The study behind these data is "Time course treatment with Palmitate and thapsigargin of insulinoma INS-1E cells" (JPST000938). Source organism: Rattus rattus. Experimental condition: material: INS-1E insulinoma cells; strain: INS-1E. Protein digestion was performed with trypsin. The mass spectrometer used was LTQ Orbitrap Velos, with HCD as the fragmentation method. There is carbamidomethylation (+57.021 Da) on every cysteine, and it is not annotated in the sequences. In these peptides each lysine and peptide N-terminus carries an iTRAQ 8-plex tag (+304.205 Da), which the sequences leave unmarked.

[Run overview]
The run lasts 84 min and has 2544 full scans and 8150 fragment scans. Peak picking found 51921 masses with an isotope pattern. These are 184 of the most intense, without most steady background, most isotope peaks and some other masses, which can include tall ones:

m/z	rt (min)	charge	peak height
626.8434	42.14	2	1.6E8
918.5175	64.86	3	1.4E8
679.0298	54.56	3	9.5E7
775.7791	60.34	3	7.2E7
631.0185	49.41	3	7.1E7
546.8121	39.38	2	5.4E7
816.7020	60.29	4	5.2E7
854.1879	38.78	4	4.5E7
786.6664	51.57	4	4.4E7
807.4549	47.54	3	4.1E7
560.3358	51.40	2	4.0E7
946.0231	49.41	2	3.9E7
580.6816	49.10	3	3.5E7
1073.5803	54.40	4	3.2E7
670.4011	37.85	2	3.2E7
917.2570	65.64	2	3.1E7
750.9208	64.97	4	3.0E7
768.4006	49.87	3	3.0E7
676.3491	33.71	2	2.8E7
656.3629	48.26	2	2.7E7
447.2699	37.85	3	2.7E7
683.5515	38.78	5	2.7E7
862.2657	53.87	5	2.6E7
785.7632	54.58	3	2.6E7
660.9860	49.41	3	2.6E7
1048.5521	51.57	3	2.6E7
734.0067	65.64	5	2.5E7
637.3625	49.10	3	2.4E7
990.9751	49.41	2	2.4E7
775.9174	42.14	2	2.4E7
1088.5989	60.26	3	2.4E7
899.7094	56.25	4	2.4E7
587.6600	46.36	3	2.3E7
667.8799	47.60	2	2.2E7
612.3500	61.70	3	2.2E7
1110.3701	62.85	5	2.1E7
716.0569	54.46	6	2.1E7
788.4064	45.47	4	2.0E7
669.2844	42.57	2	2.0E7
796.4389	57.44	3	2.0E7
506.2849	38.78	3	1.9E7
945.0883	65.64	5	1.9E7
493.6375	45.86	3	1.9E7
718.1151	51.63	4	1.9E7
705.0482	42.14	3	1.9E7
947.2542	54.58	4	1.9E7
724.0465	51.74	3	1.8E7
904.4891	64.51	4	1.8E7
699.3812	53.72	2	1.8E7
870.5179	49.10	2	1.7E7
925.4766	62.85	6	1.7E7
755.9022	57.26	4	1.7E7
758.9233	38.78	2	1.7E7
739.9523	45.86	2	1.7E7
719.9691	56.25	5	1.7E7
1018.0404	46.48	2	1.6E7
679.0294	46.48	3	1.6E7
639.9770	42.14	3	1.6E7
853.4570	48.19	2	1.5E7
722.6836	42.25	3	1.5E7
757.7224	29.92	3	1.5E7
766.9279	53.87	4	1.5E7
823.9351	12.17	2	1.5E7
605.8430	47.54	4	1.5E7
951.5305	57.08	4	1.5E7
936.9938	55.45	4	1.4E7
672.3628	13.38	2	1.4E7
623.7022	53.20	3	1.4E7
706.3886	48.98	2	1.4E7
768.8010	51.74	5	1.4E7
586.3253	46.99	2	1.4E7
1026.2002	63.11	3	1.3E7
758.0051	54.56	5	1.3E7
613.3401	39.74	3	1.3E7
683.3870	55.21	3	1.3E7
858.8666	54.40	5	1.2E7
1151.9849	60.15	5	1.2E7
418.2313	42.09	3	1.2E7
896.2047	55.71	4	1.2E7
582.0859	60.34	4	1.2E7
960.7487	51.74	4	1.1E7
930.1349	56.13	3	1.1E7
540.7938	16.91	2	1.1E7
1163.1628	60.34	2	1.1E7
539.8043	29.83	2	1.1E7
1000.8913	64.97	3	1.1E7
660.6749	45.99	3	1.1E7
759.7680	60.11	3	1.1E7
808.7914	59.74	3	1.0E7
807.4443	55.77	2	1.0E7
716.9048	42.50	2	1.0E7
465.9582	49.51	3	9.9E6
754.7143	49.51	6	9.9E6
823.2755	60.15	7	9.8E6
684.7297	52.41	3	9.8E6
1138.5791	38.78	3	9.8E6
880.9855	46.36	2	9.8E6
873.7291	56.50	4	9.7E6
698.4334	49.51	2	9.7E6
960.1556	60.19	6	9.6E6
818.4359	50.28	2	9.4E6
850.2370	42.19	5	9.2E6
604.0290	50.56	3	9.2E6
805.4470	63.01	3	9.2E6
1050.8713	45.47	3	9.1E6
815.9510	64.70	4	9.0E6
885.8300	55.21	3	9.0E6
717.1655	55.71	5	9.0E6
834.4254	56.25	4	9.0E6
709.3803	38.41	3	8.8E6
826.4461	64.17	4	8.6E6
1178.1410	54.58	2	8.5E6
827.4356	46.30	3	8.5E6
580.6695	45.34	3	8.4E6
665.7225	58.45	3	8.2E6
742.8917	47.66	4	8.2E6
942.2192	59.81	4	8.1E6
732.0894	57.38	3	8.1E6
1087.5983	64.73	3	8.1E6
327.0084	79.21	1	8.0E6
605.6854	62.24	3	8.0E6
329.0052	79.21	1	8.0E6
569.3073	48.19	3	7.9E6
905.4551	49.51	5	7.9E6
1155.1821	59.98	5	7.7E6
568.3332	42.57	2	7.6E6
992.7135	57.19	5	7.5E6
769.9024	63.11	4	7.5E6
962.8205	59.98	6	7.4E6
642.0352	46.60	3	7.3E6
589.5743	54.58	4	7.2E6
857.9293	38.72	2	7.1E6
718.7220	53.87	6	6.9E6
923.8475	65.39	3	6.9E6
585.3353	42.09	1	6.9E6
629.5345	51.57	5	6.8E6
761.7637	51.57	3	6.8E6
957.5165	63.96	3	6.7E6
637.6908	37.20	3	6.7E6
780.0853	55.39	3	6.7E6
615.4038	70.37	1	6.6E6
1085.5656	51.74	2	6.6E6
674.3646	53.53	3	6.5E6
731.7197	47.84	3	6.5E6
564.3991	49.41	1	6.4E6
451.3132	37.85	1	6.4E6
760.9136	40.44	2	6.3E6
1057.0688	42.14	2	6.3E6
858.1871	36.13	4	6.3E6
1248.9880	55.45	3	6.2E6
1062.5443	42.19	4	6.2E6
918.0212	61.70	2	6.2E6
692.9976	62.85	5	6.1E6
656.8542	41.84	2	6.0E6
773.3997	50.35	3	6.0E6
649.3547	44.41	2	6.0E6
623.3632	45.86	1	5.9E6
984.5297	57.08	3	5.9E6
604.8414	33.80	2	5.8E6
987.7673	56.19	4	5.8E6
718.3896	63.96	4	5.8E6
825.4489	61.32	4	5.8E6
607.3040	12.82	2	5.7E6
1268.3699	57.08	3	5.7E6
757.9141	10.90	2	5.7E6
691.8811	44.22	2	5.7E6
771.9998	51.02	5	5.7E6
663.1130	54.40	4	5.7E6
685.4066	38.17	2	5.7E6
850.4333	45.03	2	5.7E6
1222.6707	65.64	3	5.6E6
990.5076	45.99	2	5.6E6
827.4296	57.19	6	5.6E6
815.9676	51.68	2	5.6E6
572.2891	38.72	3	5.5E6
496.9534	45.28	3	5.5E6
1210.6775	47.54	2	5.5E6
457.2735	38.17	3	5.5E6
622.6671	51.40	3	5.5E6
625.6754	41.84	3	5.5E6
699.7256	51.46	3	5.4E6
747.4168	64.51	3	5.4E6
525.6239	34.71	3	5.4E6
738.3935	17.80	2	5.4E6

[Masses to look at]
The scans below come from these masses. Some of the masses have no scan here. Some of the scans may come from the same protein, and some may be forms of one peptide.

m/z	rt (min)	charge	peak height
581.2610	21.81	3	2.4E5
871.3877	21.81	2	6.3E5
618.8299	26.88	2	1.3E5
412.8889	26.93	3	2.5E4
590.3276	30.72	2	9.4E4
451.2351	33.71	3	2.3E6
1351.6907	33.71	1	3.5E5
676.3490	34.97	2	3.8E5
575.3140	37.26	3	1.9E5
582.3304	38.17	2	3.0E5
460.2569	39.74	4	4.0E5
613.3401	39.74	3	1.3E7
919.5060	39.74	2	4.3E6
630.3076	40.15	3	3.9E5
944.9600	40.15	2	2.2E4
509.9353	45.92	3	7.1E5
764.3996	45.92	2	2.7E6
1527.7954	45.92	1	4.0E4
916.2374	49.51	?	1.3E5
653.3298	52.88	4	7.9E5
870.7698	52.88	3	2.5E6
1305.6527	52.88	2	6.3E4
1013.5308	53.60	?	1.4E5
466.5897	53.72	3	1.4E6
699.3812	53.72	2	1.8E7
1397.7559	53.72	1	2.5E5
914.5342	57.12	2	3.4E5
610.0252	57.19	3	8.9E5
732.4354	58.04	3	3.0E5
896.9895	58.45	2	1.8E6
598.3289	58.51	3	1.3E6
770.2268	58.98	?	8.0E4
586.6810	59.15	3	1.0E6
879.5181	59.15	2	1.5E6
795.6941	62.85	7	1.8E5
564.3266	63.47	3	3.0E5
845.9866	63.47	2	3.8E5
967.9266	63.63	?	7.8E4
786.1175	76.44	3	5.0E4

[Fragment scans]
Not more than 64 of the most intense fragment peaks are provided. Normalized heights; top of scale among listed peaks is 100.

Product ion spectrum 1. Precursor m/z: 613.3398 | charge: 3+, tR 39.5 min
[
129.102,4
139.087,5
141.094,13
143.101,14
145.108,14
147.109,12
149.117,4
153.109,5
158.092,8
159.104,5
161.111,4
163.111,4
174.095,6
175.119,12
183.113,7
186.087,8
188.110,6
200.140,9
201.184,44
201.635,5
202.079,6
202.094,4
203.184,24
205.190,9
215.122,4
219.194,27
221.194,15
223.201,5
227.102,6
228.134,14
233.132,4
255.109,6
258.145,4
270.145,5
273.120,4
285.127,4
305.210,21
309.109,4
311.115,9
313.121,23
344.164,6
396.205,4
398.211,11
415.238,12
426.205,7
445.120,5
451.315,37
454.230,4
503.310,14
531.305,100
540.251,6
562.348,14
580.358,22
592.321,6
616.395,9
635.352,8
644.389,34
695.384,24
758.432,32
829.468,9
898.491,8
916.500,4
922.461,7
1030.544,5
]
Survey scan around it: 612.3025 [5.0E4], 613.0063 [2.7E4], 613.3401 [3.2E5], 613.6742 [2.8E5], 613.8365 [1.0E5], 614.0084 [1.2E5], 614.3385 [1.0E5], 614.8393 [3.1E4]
Peptide: PEINASNLDEK
Probability correct: 99%
Source protein: Isopentenyl-diphosphate Delta-isomerase 1 (Idi1, O35760, Rattus norvegicus)
Fragment annotation: 451.315 y1+, 580.358 y2+, 695.384 y3+, 531.305 b2+, 644.389 b3+, 758.432 b4+, 829.468 b5+, 916.500 b6+, 1030.544 b7+, 562.348 y2-H2O+, 898.491 b6-H2O+, 503.310 a2+, 616.395 a3+, 158.092 NA-CO internal, 186.087 NA internal, 200.140 IN-CO internal, 202.079 SN internal, 228.134 IN internal, 255.109 NAS-H2O internal, 273.120 NAS internal, 305.210 whole tag

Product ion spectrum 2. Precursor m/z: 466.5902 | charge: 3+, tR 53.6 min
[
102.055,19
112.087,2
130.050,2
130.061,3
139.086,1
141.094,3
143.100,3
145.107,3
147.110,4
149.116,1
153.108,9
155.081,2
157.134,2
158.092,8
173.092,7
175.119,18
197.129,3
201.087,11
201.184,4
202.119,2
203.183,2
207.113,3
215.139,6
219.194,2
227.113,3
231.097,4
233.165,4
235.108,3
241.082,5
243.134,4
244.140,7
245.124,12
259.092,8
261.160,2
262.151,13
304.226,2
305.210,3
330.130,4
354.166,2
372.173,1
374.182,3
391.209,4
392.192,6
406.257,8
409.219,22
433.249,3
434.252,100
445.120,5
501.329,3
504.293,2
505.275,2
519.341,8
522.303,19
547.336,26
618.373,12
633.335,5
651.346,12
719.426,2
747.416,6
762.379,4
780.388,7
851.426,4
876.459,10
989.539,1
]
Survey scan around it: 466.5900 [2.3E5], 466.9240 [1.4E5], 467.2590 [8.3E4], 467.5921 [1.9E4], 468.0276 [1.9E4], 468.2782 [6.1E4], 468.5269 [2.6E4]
Peptide: EIAEELFSR
Probability correct: 99%
Source protein: AMP deaminase 2 (Ampd2, Q02356, Rattus norvegicus)
Fragment annotation: 175.119 y1+, 262.151 y2+, 409.219 y3+, 522.303 y4+, 651.346 y5+, 780.388 y6+, 851.426 y7+, 434.252 b1+, 547.336 b2+, 618.373 b3+, 747.416 b4+, 876.459 b5+, 989.539 b6+, 158.092 y1-NH3+, 244.140 y2-H2O+, 245.124 y2-NH3+, 391.209 y3-H2O+, 392.192 y3-NH3+, 504.293 y4-H2O+, 505.275 y4-NH3+, 633.335 y5-H2O+, 762.379 y6-H2O+, 406.257 a1+, 519.341 a2+, 719.426 a4+, 173.092 AE-CO internal, 201.087 AE internal, 207.113 FS-CO internal, 215.139 EL-CO internal, 231.097 EE-CO internal, 233.165 LF-CO internal, 235.108 FS internal, 241.082 EE-H2O internal, 243.134 EL internal, 259.092 EE internal, 261.160 LF internal, 330.130 AEE internal, 354.166 EEL-H2O internal, 372.173 EEL internal, 102.055 E immonium, 112.087 R-NH3 immonium, 305.210 whole tag

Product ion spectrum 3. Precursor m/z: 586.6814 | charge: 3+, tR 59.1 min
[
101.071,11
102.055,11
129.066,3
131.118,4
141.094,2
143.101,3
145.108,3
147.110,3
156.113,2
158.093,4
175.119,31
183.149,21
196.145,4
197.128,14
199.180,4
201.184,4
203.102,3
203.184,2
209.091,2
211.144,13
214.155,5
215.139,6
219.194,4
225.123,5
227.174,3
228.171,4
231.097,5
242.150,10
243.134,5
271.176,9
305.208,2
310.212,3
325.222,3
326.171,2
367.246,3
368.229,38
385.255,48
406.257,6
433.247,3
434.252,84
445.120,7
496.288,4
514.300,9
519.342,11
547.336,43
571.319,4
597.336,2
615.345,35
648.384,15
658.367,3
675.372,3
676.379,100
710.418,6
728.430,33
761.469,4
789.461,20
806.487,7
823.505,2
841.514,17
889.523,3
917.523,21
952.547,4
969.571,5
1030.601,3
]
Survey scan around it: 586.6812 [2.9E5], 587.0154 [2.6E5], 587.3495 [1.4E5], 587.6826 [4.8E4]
Peptide: ELELQILTEPIR
Probability correct: 99%
Source protein: Rho guanine nucleotide exchange factor 7 (Arhgef7, O55043, Rattus norvegicus)
Fragment annotation: 175.119 y1+, 385.255 y3+, 514.300 y4+, 615.345 y5+, 728.430 y6+, 841.514 y7+, 969.571 y8+, 434.252 b1+, 547.336 b2+, 676.379 b3+, 789.461 b4+, 917.523 b5+, 1030.601 b6+, 158.093 y1-NH3+, 271.176 y2-NH3+, 367.246 y3-H2O+, 368.229 y3-NH3+, 496.288 y4-H2O+, 597.336 y5-H2O+, 710.418 y6-H2O+, 823.505 y7-H2O+, 952.547 y8-NH3+, 658.367 b3-H2O+, 406.257 a1+, 519.342 a2+, 648.384 a3+, 761.469 a4+, 889.523 a5+, 183.149 PI-CO internal, 197.128 LT-H2O internal, 199.180 IL-CO internal, 203.102 TE-CO internal, 211.144 PI internal, 214.155 LQ-CO internal, 215.139 LT internal, 225.123 LE-H2O internal, 227.174 IL internal, 231.097 TE internal, 242.150 LQ internal, 243.134 LE internal, 101.071 Q immonium, 102.055 E immonium, 305.208 whole tag

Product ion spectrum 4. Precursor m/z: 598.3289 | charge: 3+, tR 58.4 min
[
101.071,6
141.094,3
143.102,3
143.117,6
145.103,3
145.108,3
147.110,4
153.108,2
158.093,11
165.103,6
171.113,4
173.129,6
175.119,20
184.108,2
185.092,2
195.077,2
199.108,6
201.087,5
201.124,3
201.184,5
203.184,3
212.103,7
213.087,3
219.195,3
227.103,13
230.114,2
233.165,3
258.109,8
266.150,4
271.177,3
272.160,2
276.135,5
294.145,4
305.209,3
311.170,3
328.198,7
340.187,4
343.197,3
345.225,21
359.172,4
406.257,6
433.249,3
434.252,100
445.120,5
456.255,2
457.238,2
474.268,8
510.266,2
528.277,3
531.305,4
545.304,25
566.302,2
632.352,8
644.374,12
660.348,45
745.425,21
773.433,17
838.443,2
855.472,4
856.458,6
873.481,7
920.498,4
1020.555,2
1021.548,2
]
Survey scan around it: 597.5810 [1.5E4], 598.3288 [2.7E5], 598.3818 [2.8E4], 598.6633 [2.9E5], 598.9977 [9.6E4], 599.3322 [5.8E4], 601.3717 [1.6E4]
Peptide: EPELFQTVAEGLR
Probability correct: 99%
Source protein: EH domain-containing protein 1 (Ehd1, Q641Z6, Rattus norvegicus)
Fragment annotation: 175.119 y1+, 345.225 y3+, 474.268 y4+, 545.304 y5+, 644.374 y6+, 745.425 y7+, 873.481 y8+, 1020.555 y9+, 434.252 b1+, 531.305 b2+, 660.348 b3+, 773.433 b4+, 920.498 b5+, 158.093 y1-NH3+, 271.177 y2-NH3+, 328.198 y3-NH3+, 456.255 y4-H2O+, 457.238 y4-NH3+, 528.277 y5-NH3+, 855.472 y8-H2O+, 856.458 y8-NH3+, 406.257 a1+, 632.352 a3+, 143.117 VA-CO internal, 171.113 VA internal, 173.129 TV-CO internal, 199.108 PE-CO internal, 201.087 AE internal, 201.124 TV internal, 212.103 QT-H2O internal, 227.103 PE internal, 230.114 QT internal, 258.109 AEG internal, 272.160 TVA internal, 276.135 FQ internal, 340.187 PEL internal, 101.071 Q immonium, 305.209 whole tag, 1021.548 y9+ isotope

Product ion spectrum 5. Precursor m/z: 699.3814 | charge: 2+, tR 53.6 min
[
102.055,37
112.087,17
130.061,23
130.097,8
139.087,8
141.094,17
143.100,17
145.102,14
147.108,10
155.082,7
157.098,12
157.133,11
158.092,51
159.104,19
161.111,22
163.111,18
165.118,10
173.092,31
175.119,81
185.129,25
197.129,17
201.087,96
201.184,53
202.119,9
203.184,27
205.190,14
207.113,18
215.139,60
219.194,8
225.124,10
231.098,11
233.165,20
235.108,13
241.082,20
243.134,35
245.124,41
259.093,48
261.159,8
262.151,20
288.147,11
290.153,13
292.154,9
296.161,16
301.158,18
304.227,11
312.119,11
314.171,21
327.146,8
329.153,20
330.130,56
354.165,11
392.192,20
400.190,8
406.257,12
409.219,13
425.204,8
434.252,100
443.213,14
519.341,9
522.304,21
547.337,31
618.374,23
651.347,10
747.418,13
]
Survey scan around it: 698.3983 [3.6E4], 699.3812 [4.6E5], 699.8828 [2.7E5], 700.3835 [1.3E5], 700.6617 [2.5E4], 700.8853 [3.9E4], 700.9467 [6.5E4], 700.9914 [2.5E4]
The same neutral mass as scan 2, at another charge and at about the same time. Recurring here: that scan's b2+, b3+, b4+, y1+, y2+, y3+, y4+ and y5+.
Peptide: EIAEELFSR
Probability correct: 99%
Source protein: AMP deaminase 2 (Ampd2, Q02356, Rattus norvegicus)
Fragment annotation: 175.119 y1+, 262.151 y2+, 409.219 y3+, 522.304 y4+, 651.347 y5+, 434.252 b1+, 547.337 b2+, 618.374 b3+, 747.418 b4+, 158.092 y1-NH3+, 245.124 y2-NH3+, 392.192 y3-NH3+, 406.257 a1+, 519.341 a2+, 296.161 IAE-H2O internal, 312.119 AEE-H2O internal, 314.171 IAE internal, 330.130 AEE internal, 443.213 IAEE internal, 102.055 E immonium, 112.087 R-NH3 immonium

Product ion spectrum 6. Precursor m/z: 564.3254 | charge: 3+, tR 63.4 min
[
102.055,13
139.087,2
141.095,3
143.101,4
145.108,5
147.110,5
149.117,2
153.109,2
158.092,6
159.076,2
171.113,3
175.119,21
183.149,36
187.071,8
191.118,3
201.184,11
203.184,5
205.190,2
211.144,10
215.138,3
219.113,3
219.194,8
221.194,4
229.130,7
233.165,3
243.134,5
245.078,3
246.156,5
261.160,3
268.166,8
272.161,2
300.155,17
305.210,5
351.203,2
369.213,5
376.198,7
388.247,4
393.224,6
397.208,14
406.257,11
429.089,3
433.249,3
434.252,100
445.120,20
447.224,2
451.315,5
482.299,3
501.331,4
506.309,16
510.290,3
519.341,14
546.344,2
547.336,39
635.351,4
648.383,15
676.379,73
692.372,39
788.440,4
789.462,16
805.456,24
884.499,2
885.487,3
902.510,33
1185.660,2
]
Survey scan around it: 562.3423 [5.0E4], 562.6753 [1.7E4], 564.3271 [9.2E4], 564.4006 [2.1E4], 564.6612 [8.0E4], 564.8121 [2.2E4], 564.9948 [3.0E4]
Peptide: EIEIPLGELFAR
Probability correct: 99%
Source protein: F-box protein 41 (Fbxo41, A0A0G2K9A9, Rattus norvegicus)
Fragment annotation: 175.119 y1+, 246.156 y2+, 393.224 y3+, 506.309 y4+, 635.351 y5+, 692.372 y6+, 805.456 y7+, 902.510 y8+, 434.252 b1+, 547.336 b2+, 676.379 b3+, 789.462 b4+, 1185.660 b8+, 158.092 y1-NH3+, 229.130 y2-NH3+, 376.198 y3-NH3+, 884.499 y8-H2O+, 885.487 y8-NH3+, 406.257 a1+, 519.341 a2+, 648.383 a3+, 159.076 GE-CO internal, 171.113 LG internal, 183.149 IP-CO internal, 187.071 GE internal, 191.118 FA-CO internal, 211.144 IP internal, 215.138 IE-CO internal, 219.113 FA internal, 233.165 LF-CO internal, 243.134 IE internal, 261.160 LF internal, 268.166 PLG internal, 300.155 LGE internal, 397.208 PLGE internal, 447.224 GELF internal, 510.290 PLGEL internal, 102.055 E immonium, 305.210 whole tag

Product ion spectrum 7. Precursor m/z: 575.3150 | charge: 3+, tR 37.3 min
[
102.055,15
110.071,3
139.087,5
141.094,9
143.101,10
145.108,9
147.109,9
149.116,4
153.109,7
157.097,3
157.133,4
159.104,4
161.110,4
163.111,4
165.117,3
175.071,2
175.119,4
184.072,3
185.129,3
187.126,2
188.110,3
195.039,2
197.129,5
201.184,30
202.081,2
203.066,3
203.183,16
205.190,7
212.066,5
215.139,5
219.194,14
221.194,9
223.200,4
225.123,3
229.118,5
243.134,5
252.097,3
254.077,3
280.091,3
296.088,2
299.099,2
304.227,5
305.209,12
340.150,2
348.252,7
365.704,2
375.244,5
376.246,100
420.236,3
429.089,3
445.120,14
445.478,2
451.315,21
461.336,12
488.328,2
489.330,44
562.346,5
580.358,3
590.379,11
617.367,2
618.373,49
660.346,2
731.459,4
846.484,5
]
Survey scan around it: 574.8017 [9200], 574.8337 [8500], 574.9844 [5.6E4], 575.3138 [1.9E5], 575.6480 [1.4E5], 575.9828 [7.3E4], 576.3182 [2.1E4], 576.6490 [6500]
Peptide: unknown

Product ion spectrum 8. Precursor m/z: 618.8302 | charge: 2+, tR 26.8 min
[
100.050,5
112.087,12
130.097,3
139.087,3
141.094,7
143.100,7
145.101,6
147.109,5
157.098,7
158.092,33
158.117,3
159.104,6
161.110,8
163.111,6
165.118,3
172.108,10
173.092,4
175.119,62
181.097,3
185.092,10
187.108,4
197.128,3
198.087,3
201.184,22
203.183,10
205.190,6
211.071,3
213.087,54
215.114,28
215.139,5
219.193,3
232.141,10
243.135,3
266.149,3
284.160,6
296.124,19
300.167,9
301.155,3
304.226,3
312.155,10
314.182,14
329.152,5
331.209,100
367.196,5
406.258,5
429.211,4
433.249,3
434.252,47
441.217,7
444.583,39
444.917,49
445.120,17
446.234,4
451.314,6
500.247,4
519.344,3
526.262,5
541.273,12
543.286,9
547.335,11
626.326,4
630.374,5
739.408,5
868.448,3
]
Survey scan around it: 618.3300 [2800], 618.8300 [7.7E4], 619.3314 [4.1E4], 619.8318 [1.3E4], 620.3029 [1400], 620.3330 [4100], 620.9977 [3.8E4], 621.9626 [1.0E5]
Peptide: ELM(+15.99)PDVGR
Probability correct: 99%
Source protein: Probable E3 ubiquitin-protein ligase HERC4 (Herc4, Q5PQN1, Rattus norvegicus)
Fragment annotation: 175.119 y1+, 232.141 y2+, 331.209 y3+, 446.234 y4+, 543.286 y5+, 434.252 b1+, 547.335 b2+, 158.092 y1-NH3+, 215.114 y2-NH3+, 314.182 y3-NH3+, 429.211 y4-NH3+, 526.262 y5-NH3+, 626.326 y6-CH4SO+, 739.408 y7-CH4SO+, 630.374 b3-CH4SO+, 406.258 a1+, 519.344 a2+, 157.098 VG internal, 185.092 PD-CO internal, 213.087 PD internal, 312.155 PDV internal, 112.087 R-NH3 immonium

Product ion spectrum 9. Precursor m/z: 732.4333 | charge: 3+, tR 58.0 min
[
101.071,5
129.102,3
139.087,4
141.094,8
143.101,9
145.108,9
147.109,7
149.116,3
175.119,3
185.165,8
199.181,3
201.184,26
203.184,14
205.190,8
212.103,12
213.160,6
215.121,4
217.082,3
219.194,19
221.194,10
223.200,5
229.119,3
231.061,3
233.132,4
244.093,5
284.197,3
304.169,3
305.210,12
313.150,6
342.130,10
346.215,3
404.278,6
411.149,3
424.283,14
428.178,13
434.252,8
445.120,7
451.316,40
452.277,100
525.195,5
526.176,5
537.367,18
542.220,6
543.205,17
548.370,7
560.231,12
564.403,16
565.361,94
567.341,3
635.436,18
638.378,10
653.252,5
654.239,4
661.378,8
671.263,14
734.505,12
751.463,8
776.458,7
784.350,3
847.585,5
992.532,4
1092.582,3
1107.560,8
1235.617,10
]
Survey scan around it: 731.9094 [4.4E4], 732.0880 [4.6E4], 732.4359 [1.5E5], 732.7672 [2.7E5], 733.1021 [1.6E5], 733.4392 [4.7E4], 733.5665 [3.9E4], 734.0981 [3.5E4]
Peptide: FIPNTDDQIIVALK
Probability correct: 99%
Source protein: Soluble calcium-activated nucleotidase 1 (Cant1, Q8K4Y7, Rattus norvegicus)
Fragment annotation: 451.316 y1+, 564.403 y2+, 635.436 y3+, 734.505 y4+, 847.585 y5+, 452.277 b1+, 565.361 b2+, 776.458 b4+, 992.532 b6+, 1107.560 b7+, 1235.617 b8+, 537.367 a2+, 185.165 IV-CO internal, 212.103 PN internal, 213.160 IV internal, 217.082 TD internal, 231.061 DD internal, 244.093 DQ internal, 284.197 IVA internal, 313.150 PNT internal, 428.178 PNTD internal, 543.205 PNTDD internal, 671.263 PNTDDQ internal, 101.071 Q immonium, 305.210 whole tag

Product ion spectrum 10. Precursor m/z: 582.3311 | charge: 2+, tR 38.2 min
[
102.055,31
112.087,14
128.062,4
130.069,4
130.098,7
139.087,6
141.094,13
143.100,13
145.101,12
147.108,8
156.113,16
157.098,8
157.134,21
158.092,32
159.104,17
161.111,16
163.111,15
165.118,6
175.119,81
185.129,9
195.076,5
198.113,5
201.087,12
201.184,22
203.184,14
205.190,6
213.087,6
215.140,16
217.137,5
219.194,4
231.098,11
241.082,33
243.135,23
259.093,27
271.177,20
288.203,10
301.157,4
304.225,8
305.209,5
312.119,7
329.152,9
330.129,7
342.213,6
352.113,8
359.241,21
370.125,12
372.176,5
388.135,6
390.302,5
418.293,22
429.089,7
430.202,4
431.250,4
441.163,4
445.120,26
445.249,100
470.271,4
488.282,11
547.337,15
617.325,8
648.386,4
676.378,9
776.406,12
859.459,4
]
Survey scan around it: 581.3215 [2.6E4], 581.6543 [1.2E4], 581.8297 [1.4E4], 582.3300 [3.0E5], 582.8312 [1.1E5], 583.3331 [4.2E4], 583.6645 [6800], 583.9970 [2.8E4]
Peptide: LEEEALR
Probability correct: 90%
Source protein: Coiled-coil domain containing 12 (Predicted), isoform CRA_b (Ccdc12_predicted, A6I3G2, Rattus norvegicus)
Fragment annotation: 175.119 y1+, 288.203 y2+, 359.241 y3+, 488.282 y4+, 617.325 y5+, 418.293 b1+, 547.337 b2+, 676.378 b3+, 158.092 y1-NH3+, 271.177 y2-NH3+, 342.213 y3-NH3+, 470.271 y4-H2O+, 390.302 a1+, 648.386 a3+, 312.119 EEA-H2O internal, 330.129 EEA internal, 370.125 EEE-H2O internal, 388.135 EEE internal, 102.055 E immonium, 112.087 R-NH3 immonium, 305.209 whole tag

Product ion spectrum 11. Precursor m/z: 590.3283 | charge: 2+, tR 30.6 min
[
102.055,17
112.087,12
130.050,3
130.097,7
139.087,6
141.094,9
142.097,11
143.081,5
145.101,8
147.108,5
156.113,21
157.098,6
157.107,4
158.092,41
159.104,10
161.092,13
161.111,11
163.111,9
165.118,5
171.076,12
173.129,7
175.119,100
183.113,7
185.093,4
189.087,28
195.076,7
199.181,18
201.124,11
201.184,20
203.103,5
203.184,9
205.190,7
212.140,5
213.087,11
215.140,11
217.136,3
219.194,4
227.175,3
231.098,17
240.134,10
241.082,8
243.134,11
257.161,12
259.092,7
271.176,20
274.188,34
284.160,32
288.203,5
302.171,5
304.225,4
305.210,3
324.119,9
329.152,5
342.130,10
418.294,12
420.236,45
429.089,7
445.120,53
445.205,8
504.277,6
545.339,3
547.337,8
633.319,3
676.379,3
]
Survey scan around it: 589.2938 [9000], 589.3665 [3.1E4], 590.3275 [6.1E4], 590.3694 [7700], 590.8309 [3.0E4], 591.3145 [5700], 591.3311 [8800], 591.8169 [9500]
Peptide: LEETEVR
Probability correct: 98%
Source protein: Cell cycle and apoptosis regulator 2 (Ccar2, F1LM55, Rattus norvegicus)
Fragment annotation: 175.119 y1+, 274.188 y2+, 504.277 y4+, 633.319 y5+, 418.294 b1+, 547.337 b2+, 676.379 b3+, 157.107 y1-H2O+, 158.092 y1-NH3+, 257.161 y2-NH3+, 102.055 E immonium, 112.087 R-NH3 immonium, 305.210 whole tag

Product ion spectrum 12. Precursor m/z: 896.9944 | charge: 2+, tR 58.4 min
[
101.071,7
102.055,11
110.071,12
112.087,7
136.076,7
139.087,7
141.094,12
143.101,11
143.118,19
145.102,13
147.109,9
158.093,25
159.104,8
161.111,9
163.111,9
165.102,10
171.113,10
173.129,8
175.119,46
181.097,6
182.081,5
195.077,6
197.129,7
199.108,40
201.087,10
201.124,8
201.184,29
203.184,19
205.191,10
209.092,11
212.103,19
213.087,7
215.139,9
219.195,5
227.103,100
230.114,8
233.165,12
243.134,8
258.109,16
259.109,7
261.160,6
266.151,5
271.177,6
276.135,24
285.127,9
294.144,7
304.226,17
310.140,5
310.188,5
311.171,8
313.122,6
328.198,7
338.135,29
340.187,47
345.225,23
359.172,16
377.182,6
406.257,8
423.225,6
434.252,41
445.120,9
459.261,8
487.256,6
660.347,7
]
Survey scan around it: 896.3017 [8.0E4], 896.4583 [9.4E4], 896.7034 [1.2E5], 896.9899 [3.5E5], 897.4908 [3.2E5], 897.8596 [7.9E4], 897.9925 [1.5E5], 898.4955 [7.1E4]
Same neutral mass as scan 4, in a different charge state and at about the same time. Shared peaks include scan 4's b1+, b3+, y1+ and y3+.
Peptide: EPELFQTVAEGLR
Probability correct: 90%
Source protein: EH domain-containing protein 1 (Ehd1, Q641Z6, Rattus norvegicus)
Fragment annotation: 175.119 y1+, 345.225 y3+, 434.252 b1+, 660.347 b3+, 158.093 y1-NH3+, 271.177 y2-NH3+, 328.198 y3-NH3+, 406.257 a1+, 101.071 Q immonium, 102.055 E immonium, 112.087 R-NH3 immonium

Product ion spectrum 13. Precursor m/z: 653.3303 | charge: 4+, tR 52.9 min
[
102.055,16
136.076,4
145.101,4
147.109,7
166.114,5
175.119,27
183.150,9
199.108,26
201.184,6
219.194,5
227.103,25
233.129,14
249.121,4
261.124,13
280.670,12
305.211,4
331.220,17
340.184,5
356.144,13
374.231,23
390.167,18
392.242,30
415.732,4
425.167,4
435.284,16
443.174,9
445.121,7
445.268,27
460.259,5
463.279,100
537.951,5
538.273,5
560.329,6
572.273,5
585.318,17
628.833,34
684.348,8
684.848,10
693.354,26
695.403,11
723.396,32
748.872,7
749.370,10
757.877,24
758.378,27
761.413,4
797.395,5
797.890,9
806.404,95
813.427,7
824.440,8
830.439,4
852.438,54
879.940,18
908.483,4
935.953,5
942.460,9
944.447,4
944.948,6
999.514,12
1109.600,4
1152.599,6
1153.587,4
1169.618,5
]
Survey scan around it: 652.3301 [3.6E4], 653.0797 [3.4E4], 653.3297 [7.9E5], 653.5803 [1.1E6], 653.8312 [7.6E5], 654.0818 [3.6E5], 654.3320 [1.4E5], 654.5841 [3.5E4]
Peptide: SAPYEFPEESPIEQLEERR
Probability correct: 99%
Source protein: AMP deaminase 2 (Ampd2, Q02356, Rattus norvegicus)
Fragment annotation: 175.119 y1+, 331.220 y2+, 166.114 y2++, 460.259 y3+, 830.439 y6+, 415.732 y6++, 1169.618 y9+, 585.318 y9++, 628.833 y10++, 693.354 y11++, 757.877 y12++, 806.404 y13++, 537.951 y13+++, 879.940 y14++, 944.447 y15++, 684.348 y16+++, 392.242 b1+, 463.279 b2+, 560.329 b3+, 723.396 b4+, 852.438 b5+, 999.514 b6+, 572.273 y4-NH3+, 813.427 y6-NH3+, 942.460 y7-NH3+, 1152.599 y9-NH3+, 684.848 y11-NH3++, 748.872 y12-H2O++, 749.370 y12-NH3++, 797.395 y13-H2O++, 797.890 y13-NH3++, 935.953 y15-NH3++, 445.268 b2-H2O+, 435.284 a2+, 695.403 a4+, 824.440 a5+, 199.108 PE-CO internal, 227.103 PE internal, 233.129 PY-CO internal, 261.124 PY internal, 340.184 PIE internal, 356.144 PEE internal, 390.167 PYE internal, 443.174 PEES internal, 102.055 E immonium, 136.076 Y immonium, 305.211 whole tag, 758.378 y12++ isotope, 944.948 y15++ isotope, 1153.587 y9-NH3+ isotope

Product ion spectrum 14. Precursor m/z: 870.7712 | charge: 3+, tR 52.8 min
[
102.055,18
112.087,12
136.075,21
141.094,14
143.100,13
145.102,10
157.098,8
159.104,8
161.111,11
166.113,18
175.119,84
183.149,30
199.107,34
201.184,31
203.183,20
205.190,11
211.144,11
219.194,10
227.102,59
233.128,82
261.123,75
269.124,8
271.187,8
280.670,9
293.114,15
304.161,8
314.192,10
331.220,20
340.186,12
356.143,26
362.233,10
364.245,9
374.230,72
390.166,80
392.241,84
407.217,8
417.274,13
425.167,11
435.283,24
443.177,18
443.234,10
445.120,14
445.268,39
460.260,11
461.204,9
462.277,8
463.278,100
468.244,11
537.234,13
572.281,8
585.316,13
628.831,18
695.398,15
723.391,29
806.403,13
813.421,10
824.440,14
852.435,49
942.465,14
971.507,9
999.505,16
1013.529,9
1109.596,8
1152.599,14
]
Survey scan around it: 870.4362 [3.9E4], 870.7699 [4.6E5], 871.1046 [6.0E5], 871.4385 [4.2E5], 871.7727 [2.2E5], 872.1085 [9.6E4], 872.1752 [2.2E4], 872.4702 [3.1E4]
Same neutral mass as scan 13, at another charge and at about the same time. The peaks in common include that scan's b6+, y1+, y2+, y2++, y3+, y9++, y10++ and y13++.
Peptide: SAPYEFPEESPIEQLEERR
Probability correct: 99%
Source protein: AMP deaminase 2 (Ampd2, Q02356, Rattus norvegicus)
Fragment annotation: 175.119 y1+, 331.220 y2+, 166.113 y2++, 460.260 y3+, 585.316 y9++, 628.831 y10++, 806.403 y13++, 392.241 b1+, 463.278 b2+, 723.391 b4+, 852.435 b5+, 999.505 b6+, 314.192 y2-NH3+, 443.234 y3-NH3+, 572.281 y4-NH3+, 813.421 y6-NH3+, 407.217 y6-NH3++, 942.465 y7-NH3+, 1152.599 y9-NH3+, 445.268 b2-H2O+, 364.245 a1+, 435.283 a2+, 695.398 a4+, 824.440 a5+, 971.507 a6+, 183.149 PI-CO internal, 199.107 PE-CO internal, 211.144 PI internal, 227.102 PE internal, 233.128 PY-CO internal, 261.123 PY internal, 293.114 YE internal, 340.186 PIE internal, 356.143 PEE internal, 390.166 PYE internal, 443.177 PEES internal, 461.204 APYE internal, 468.244 PIEQ internal, 537.234 PYEF internal, 102.055 E immonium, 112.087 R-NH3 immonium, 136.075 Y immonium

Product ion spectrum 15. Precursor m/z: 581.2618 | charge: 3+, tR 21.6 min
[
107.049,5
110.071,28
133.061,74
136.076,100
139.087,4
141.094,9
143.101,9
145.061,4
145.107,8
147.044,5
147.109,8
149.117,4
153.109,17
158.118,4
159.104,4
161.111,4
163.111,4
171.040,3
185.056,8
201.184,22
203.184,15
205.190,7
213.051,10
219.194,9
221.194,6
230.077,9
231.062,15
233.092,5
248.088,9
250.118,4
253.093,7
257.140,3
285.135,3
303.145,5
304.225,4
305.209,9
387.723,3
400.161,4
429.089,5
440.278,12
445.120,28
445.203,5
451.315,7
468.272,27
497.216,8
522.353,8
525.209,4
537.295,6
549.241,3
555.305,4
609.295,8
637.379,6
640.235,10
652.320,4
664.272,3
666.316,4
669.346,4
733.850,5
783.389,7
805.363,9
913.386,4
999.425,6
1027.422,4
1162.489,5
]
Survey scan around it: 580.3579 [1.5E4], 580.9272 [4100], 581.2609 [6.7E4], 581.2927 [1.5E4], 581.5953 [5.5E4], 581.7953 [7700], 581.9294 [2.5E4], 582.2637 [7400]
Peptide: YSGGNYRDNYDN
Probability correct: 99%
Source protein: RNA-binding protein 3 (Rbm3, Q925G0, Rattus norvegicus)
Fragment annotation: 133.061 y1+, 248.088 y2+, 640.235 y5+, 468.272 b1+, 555.305 b2+, 669.346 b4+, 783.389 b5+, 609.295 b8++, 666.316 b9++, 805.363 b11++, 230.077 y2-H2O+, 231.062 y2-NH3+, 537.295 b2-H2O+, 440.278 a1+, 145.061 SG internal, 549.241 NYRD internal, 136.076 Y immonium, 305.209 whole tag

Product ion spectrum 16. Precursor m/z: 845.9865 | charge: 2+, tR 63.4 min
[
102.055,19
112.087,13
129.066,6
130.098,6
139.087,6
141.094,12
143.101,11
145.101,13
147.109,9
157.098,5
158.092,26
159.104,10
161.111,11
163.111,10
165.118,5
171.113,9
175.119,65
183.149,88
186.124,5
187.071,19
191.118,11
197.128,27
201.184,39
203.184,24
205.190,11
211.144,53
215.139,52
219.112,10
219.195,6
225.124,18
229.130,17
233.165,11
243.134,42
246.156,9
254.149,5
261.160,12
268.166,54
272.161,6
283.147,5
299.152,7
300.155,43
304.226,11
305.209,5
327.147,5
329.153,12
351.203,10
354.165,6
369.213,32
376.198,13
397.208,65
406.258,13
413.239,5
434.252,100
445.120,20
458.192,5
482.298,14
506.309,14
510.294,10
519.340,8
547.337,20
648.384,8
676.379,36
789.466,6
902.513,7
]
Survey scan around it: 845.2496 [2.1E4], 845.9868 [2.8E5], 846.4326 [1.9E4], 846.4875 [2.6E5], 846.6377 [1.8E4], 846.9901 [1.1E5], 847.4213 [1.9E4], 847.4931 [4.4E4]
The same neutral mass as scan 6, at another charge and at about the same time. Shared peaks include that scan's b1+, b2+, b3+, b4+, y1+, y2+, y4+ and y8+.
Peptide: EIEIPLGELFAR
Probability correct: 99%
Source protein: F-box protein 41 (Fbxo41, A0A0G2K9A9, Rattus norvegicus)
Fragment annotation: 175.119 y1+, 246.156 y2+, 506.309 y4+, 902.513 y8+, 434.252 b1+, 547.337 b2+, 676.379 b3+, 789.466 b4+, 158.092 y1-NH3+, 229.130 y2-NH3+, 376.198 y3-NH3+, 406.258 a1+, 519.340 a2+, 648.384 a3+, 268.166 PLG internal, 300.155 LGE internal, 397.208 PLGE internal, 413.239 LGEL internal, 510.294 PLGEL internal, 102.055 E immonium, 112.087 R-NH3 immonium, 305.209 whole tag

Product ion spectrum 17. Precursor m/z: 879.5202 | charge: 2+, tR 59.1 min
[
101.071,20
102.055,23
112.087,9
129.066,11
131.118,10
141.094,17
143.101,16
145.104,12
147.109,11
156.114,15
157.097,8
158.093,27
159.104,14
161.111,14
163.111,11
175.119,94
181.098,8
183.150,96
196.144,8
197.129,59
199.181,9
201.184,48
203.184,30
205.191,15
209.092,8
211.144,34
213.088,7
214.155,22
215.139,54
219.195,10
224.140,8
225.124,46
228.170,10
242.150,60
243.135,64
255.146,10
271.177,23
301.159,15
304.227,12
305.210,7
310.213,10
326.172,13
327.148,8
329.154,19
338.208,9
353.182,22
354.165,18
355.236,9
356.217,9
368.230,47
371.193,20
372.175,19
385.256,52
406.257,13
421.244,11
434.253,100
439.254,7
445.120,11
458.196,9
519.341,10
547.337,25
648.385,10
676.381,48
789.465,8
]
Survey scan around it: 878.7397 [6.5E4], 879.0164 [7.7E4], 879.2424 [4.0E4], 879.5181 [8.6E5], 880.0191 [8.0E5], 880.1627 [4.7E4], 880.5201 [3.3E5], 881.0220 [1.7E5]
Same neutral mass as scan 3, at another charge and at about the same time. Recurring here: scan 3's b1+, b2+, b3+, b4+, y1+ and y3+.
Peptide: ELELQILTEPIR
Probability correct: 99%
Source protein: Rho guanine nucleotide exchange factor 7 (Arhgef7, O55043, Rattus norvegicus)
Fragment annotation: 175.119 y1+, 385.256 y3+, 434.253 b1+, 547.337 b2+, 676.381 b3+, 789.465 b4+, 158.093 y1-NH3+, 271.177 y2-NH3+, 368.230 y3-NH3+, 406.257 a1+, 519.341 a2+, 648.385 a3+, 338.208 LEL-H2O internal, 353.182 ELQ-H2O internal, 355.236 LQI internal, 356.217 LEL internal, 371.193 ELQ internal, 101.071 Q immonium, 102.055 E immonium, 112.087 R-NH3 immonium, 305.210 whole tag

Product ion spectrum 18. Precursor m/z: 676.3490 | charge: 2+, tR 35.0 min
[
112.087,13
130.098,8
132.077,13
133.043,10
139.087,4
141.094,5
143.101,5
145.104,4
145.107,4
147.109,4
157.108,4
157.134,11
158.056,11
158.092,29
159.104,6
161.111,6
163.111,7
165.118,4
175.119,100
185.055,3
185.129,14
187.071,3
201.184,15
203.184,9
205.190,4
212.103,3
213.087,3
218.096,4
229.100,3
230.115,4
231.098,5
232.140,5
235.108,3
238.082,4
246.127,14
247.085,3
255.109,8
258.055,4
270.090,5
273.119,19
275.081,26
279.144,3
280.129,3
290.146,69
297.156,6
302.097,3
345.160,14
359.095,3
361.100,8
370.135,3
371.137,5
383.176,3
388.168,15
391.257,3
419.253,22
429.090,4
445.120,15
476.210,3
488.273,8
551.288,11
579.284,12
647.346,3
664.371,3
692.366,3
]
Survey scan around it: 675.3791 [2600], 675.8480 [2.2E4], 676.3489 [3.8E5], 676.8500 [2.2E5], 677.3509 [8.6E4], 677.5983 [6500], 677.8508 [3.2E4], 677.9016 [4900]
Peptide: NCLALADDR
Probability correct: 99%
Source protein: Core histone macro-H2A.1 (Macroh2a1, Q02874, Rattus norvegicus)
Fragment annotation: 175.119 y1+, 290.146 y2+, 476.210 y4+, 419.253 b1+, 579.284 b2+, 692.366 b3+, 157.108 y1-H2O+, 158.092 y1-NH3+, 273.119 y2-NH3+, 391.257 a1+, 551.288 a2+, 664.371 a3+, 157.134 LA-CO internal, 185.129 LA internal, 187.071 AD internal, 302.097 ADD internal, 345.160 CLA internal, 112.087 R-NH3 immonium, 133.043 C(cam) immonium

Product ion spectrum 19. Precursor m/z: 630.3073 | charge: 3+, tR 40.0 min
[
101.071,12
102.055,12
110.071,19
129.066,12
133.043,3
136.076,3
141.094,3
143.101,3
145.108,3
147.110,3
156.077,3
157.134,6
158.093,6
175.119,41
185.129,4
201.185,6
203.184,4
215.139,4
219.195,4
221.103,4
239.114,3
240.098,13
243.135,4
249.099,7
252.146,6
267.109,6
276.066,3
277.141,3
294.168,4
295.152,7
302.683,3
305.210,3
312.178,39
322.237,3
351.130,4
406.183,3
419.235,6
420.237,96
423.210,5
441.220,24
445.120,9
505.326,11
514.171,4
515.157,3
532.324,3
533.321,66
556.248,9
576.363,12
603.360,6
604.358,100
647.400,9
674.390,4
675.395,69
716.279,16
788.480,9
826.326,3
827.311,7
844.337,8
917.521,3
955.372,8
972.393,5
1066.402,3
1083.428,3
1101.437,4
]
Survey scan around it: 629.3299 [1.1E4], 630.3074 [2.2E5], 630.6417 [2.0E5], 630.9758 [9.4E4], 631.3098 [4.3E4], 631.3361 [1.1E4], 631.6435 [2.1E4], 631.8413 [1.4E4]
Peptide: DLAALEQQCDEHR
Probability correct: 99%
Source protein: Glucocorticoid modulatory element-binding protein 2 (Gmeb2, O88873, Rattus norvegicus)
Fragment annotation: 175.119 y1+, 312.178 y2+, 441.220 y3+, 556.248 y4+, 716.279 y5+, 844.337 y6+, 972.393 y7+, 1101.437 y8+, 420.237 b1+, 533.321 b2+, 604.358 b3+, 675.395 b4+, 788.480 b5+, 917.521 b6+, 158.093 y1-NH3+, 294.168 y2-H2O+, 295.152 y2-NH3+, 423.210 y3-H2O+, 826.326 y6-H2O+, 827.311 y6-NH3+, 955.372 y7-NH3+, 1083.428 y8-H2O+, 505.326 a2+, 576.363 a3+, 647.400 a4+, 157.134 LA-CO internal, 185.129 LA internal, 215.139 LE-CO internal, 239.114 EH-CO internal, 243.135 LE internal, 249.099 EH-H2O internal, 267.109 EH internal, 276.066 CD internal, 101.071 Q immonium, 102.055 E immonium, 110.071 H immonium, 133.043 C(cam) immonium, 305.210 whole tag

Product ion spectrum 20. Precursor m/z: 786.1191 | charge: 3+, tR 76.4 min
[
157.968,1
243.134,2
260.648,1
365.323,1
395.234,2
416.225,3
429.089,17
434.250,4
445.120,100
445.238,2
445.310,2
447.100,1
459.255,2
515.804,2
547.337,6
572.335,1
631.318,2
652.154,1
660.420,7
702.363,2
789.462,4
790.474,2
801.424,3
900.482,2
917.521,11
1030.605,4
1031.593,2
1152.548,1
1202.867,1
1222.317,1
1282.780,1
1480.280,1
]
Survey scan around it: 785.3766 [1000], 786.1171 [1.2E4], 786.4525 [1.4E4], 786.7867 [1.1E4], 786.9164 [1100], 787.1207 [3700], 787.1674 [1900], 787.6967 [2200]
Peptide: EILEQLLEAIVVATNPSGR
Probability correct: 99%
Source protein: Protein polybromo-1 (rCG_42310, A6KG07, Rattus norvegicus)
Fragment annotation: 416.225 y4+, 631.318 y6+, 702.363 y7+, 801.424 y8+, 900.482 y9+, 434.250 b1+, 547.337 b2+, 660.420 b3+, 789.462 b4+, 917.521 b5+, 1030.605 b6+, 790.474 b4+ isotope, 1031.593 b6+ isotope

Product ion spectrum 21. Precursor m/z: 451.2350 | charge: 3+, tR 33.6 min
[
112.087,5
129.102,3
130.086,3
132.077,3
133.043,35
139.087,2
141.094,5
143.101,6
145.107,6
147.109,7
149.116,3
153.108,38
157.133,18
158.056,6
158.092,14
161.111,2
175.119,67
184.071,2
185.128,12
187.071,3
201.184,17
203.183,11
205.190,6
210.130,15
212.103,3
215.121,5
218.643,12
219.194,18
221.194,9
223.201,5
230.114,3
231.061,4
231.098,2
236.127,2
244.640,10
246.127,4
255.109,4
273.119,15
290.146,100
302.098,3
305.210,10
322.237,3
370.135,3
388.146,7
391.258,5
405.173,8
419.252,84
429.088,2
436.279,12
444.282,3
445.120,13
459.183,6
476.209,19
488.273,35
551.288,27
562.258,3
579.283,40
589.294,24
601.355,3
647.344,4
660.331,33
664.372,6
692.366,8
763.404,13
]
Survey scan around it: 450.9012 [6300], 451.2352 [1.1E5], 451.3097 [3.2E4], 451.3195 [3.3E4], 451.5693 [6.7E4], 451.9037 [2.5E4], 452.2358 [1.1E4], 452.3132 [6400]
Same neutral mass as scan 18, in a different charge state. Recurring here: that scan's b1+, b2+, b3+, y1+, y2+ and y4+.
Peptide: NCLALADDR
Probability correct: 99%
Source protein: Core histone macro-H2A.1 (Macroh2a1, Q02874, Rattus norvegicus)
Fragment annotation: 175.119 y1+, 290.146 y2+, 405.173 y3+, 476.209 y4+, 589.294 y5+, 660.331 y6+, 419.252 b1+, 579.283 b2+, 692.366 b3+, 763.404 b4+, 158.092 y1-NH3+, 273.119 y2-NH3+, 388.146 y3-NH3+, 459.183 y4-NH3+, 562.258 b2-NH3+, 391.258 a1+, 551.288 a2+, 664.372 a3+, 157.133 LA-CO internal, 185.128 LA internal, 187.071 AD internal, 231.061 DD internal, 302.098 ADD internal, 112.087 R-NH3 immonium, 133.043 C(cam) immonium, 305.210 whole tag

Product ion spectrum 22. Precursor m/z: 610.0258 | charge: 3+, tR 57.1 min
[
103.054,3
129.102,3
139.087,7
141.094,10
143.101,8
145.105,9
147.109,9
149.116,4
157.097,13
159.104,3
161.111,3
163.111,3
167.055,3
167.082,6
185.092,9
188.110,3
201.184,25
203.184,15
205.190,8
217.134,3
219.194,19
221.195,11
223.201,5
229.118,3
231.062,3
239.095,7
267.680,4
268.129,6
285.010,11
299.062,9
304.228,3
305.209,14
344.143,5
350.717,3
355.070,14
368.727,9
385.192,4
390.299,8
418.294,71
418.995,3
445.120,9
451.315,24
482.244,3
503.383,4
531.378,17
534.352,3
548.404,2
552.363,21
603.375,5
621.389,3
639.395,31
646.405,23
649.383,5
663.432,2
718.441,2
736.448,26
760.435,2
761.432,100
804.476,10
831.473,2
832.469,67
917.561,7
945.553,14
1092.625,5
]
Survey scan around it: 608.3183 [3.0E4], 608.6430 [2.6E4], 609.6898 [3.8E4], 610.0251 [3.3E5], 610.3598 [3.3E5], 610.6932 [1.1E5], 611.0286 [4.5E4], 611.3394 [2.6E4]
Peptide: LLDDALFPSTK
Probability correct: 99%
Source protein: Chromosome alignment-maintaining phosphoprotein 1 (Champ1, A6IWF8, Rattus norvegicus)
Fragment annotation: 451.315 y1+, 552.363 y2+, 639.395 y3+, 736.448 y4+, 368.727 y4++, 418.294 b1+, 531.378 b2+, 646.405 b3+, 761.432 b4+, 832.469 b5+, 945.553 b6+, 1092.625 b7+, 534.352 y2-H2O+, 267.680 y2-H2O++, 621.389 y3-H2O+, 718.441 y4-H2O+, 390.299 a1+, 503.383 a2+, 804.476 a5+, 917.561 a6+, 157.097 PS-CO internal, 167.082 PS-H2O internal, 185.092 PS internal, 229.118 LD internal, 231.062 DD internal, 344.143 LDD internal, 305.209 whole tag

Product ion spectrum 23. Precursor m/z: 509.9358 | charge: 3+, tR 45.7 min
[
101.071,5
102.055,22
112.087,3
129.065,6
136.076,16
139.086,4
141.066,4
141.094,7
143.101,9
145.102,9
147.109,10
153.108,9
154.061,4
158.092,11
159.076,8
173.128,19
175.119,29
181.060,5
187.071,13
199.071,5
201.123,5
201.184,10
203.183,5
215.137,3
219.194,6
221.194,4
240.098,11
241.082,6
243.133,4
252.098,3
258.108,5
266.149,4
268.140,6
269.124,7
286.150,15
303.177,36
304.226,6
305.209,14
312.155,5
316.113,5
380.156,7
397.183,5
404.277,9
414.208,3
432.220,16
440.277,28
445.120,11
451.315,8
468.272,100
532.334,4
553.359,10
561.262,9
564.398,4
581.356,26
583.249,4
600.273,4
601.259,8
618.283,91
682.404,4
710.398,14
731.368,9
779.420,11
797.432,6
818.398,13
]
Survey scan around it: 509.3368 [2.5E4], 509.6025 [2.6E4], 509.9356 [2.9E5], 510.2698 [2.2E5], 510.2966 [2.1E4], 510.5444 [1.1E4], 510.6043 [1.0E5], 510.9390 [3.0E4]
Peptide: YLESLGEEQR
Probability correct: 99%
Source protein: Nucleobindin-1 (Nucb1, Q63083, Rattus norvegicus)
Fragment annotation: 175.119 y1+, 303.177 y2+, 432.220 y3+, 561.262 y4+, 618.283 y5+, 731.368 y6+, 818.398 y7+, 468.272 b1+, 581.356 b2+, 710.398 b3+, 797.432 b4+, 158.092 y1-NH3+, 286.150 y2-NH3+, 414.208 y3-H2O+, 600.273 y5-H2O+, 601.259 y5-NH3+, 779.420 b4-H2O+, 440.277 a1+, 553.359 a2+, 682.404 a3+, 159.076 GE-CO internal, 173.128 SL-CO internal, 187.071 GE internal, 201.123 SL internal, 215.137 LE-CO internal, 240.098 EQ-H2O internal, 243.133 LE internal, 258.108 EQ internal, 316.113 GEE internal, 101.071 Q immonium, 102.055 E immonium, 112.087 R-NH3 immonium, 136.076 Y immonium, 305.209 whole tag

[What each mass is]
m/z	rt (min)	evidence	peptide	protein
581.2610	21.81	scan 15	YSGGNYRDNYDN	Rbm3
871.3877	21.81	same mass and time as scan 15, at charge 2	YSGGNYRDNYDN	Rbm3
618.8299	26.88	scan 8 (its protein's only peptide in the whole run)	ELM(+15.99)PDVGR	Herc4 (rests on one peptide)
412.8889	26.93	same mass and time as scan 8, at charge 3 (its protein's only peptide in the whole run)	ELM(+15.99)PDVGR	Herc4 (rests on one peptide)
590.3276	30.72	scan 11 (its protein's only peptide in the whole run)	LEETEVR	Ccar2 (rests on one peptide)
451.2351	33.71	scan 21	NCLALADDR	Macroh2a1
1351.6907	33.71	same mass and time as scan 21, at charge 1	NCLALADDR	Macroh2a1
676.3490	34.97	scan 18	NCLALADDR	Macroh2a1
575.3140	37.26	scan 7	unlabelled	-
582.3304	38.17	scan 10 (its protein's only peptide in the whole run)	LEEEALR	Coiled-coil domain containing 12 (Predicted), isoform CRA_b (A6I3G2) (rests on one peptide)
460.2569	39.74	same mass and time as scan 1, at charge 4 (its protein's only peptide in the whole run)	PEINASNLDEK	Idi1 (rests on one peptide)
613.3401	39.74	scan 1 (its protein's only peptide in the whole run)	PEINASNLDEK	Idi1 (rests on one peptide)
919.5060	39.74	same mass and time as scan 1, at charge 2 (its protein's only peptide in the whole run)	PEINASNLDEK	Idi1 (rests on one peptide)
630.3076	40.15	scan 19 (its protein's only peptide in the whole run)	DLAALEQQCDEHR	Gmeb2 (rests on one peptide)
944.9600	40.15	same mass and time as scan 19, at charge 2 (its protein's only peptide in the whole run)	DLAALEQQCDEHR	Gmeb2 (rests on one peptide)
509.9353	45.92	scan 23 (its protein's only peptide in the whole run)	YLESLGEEQR	Nucb1 (rests on one peptide)
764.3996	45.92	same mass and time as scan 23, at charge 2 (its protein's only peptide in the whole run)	YLESLGEEQR	Nucb1 (rests on one peptide)
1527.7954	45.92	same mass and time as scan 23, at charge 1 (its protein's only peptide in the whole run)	YLESLGEEQR	Nucb1 (rests on one peptide)
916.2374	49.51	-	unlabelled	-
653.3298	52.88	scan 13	SAPYEFPEESPIEQLEERR	Ampd2
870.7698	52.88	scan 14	SAPYEFPEESPIEQLEERR	Ampd2
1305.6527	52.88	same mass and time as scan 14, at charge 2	SAPYEFPEESPIEQLEERR	Ampd2
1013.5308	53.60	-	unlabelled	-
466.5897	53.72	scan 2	EIAEELFSR	Ampd2
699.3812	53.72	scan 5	EIAEELFSR	Ampd2
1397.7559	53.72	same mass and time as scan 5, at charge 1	EIAEELFSR	Ampd2
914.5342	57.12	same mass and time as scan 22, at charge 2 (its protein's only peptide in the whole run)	LLDDALFPSTK	Champ1 (rests on one peptide)
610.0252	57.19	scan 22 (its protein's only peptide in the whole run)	LLDDALFPSTK	Champ1 (rests on one peptide)
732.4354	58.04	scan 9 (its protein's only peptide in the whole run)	FIPNTDDQIIVALK	Cant1 (rests on one peptide)
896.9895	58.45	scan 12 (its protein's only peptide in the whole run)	EPELFQTVAEGLR	Ehd1 (rests on one peptide)
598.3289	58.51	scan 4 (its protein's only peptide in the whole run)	EPELFQTVAEGLR	Ehd1 (rests on one peptide)
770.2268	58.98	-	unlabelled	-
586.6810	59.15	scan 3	ELELQILTEPIR	Arhgef7
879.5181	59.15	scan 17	ELELQILTEPIR	Arhgef7
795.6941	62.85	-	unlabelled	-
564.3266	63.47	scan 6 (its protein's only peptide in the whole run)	EIEIPLGELFAR	Fbxo41 (rests on one peptide)
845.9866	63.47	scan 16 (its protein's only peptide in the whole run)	EIEIPLGELFAR	Fbxo41 (rests on one peptide)
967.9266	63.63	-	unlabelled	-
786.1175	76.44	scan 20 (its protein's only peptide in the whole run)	EILEQLLEAIVVATNPSGR	Protein polybromo-1 (A6KG07) (rests on one peptide)

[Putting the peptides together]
- Scans 2, 5, 13 and 14: 2 peptides of AMP deaminase 2 (Ampd2, Q02356, Rattus norvegicus). These scans cover residues 70-78 and 87-105 of its 824 residues.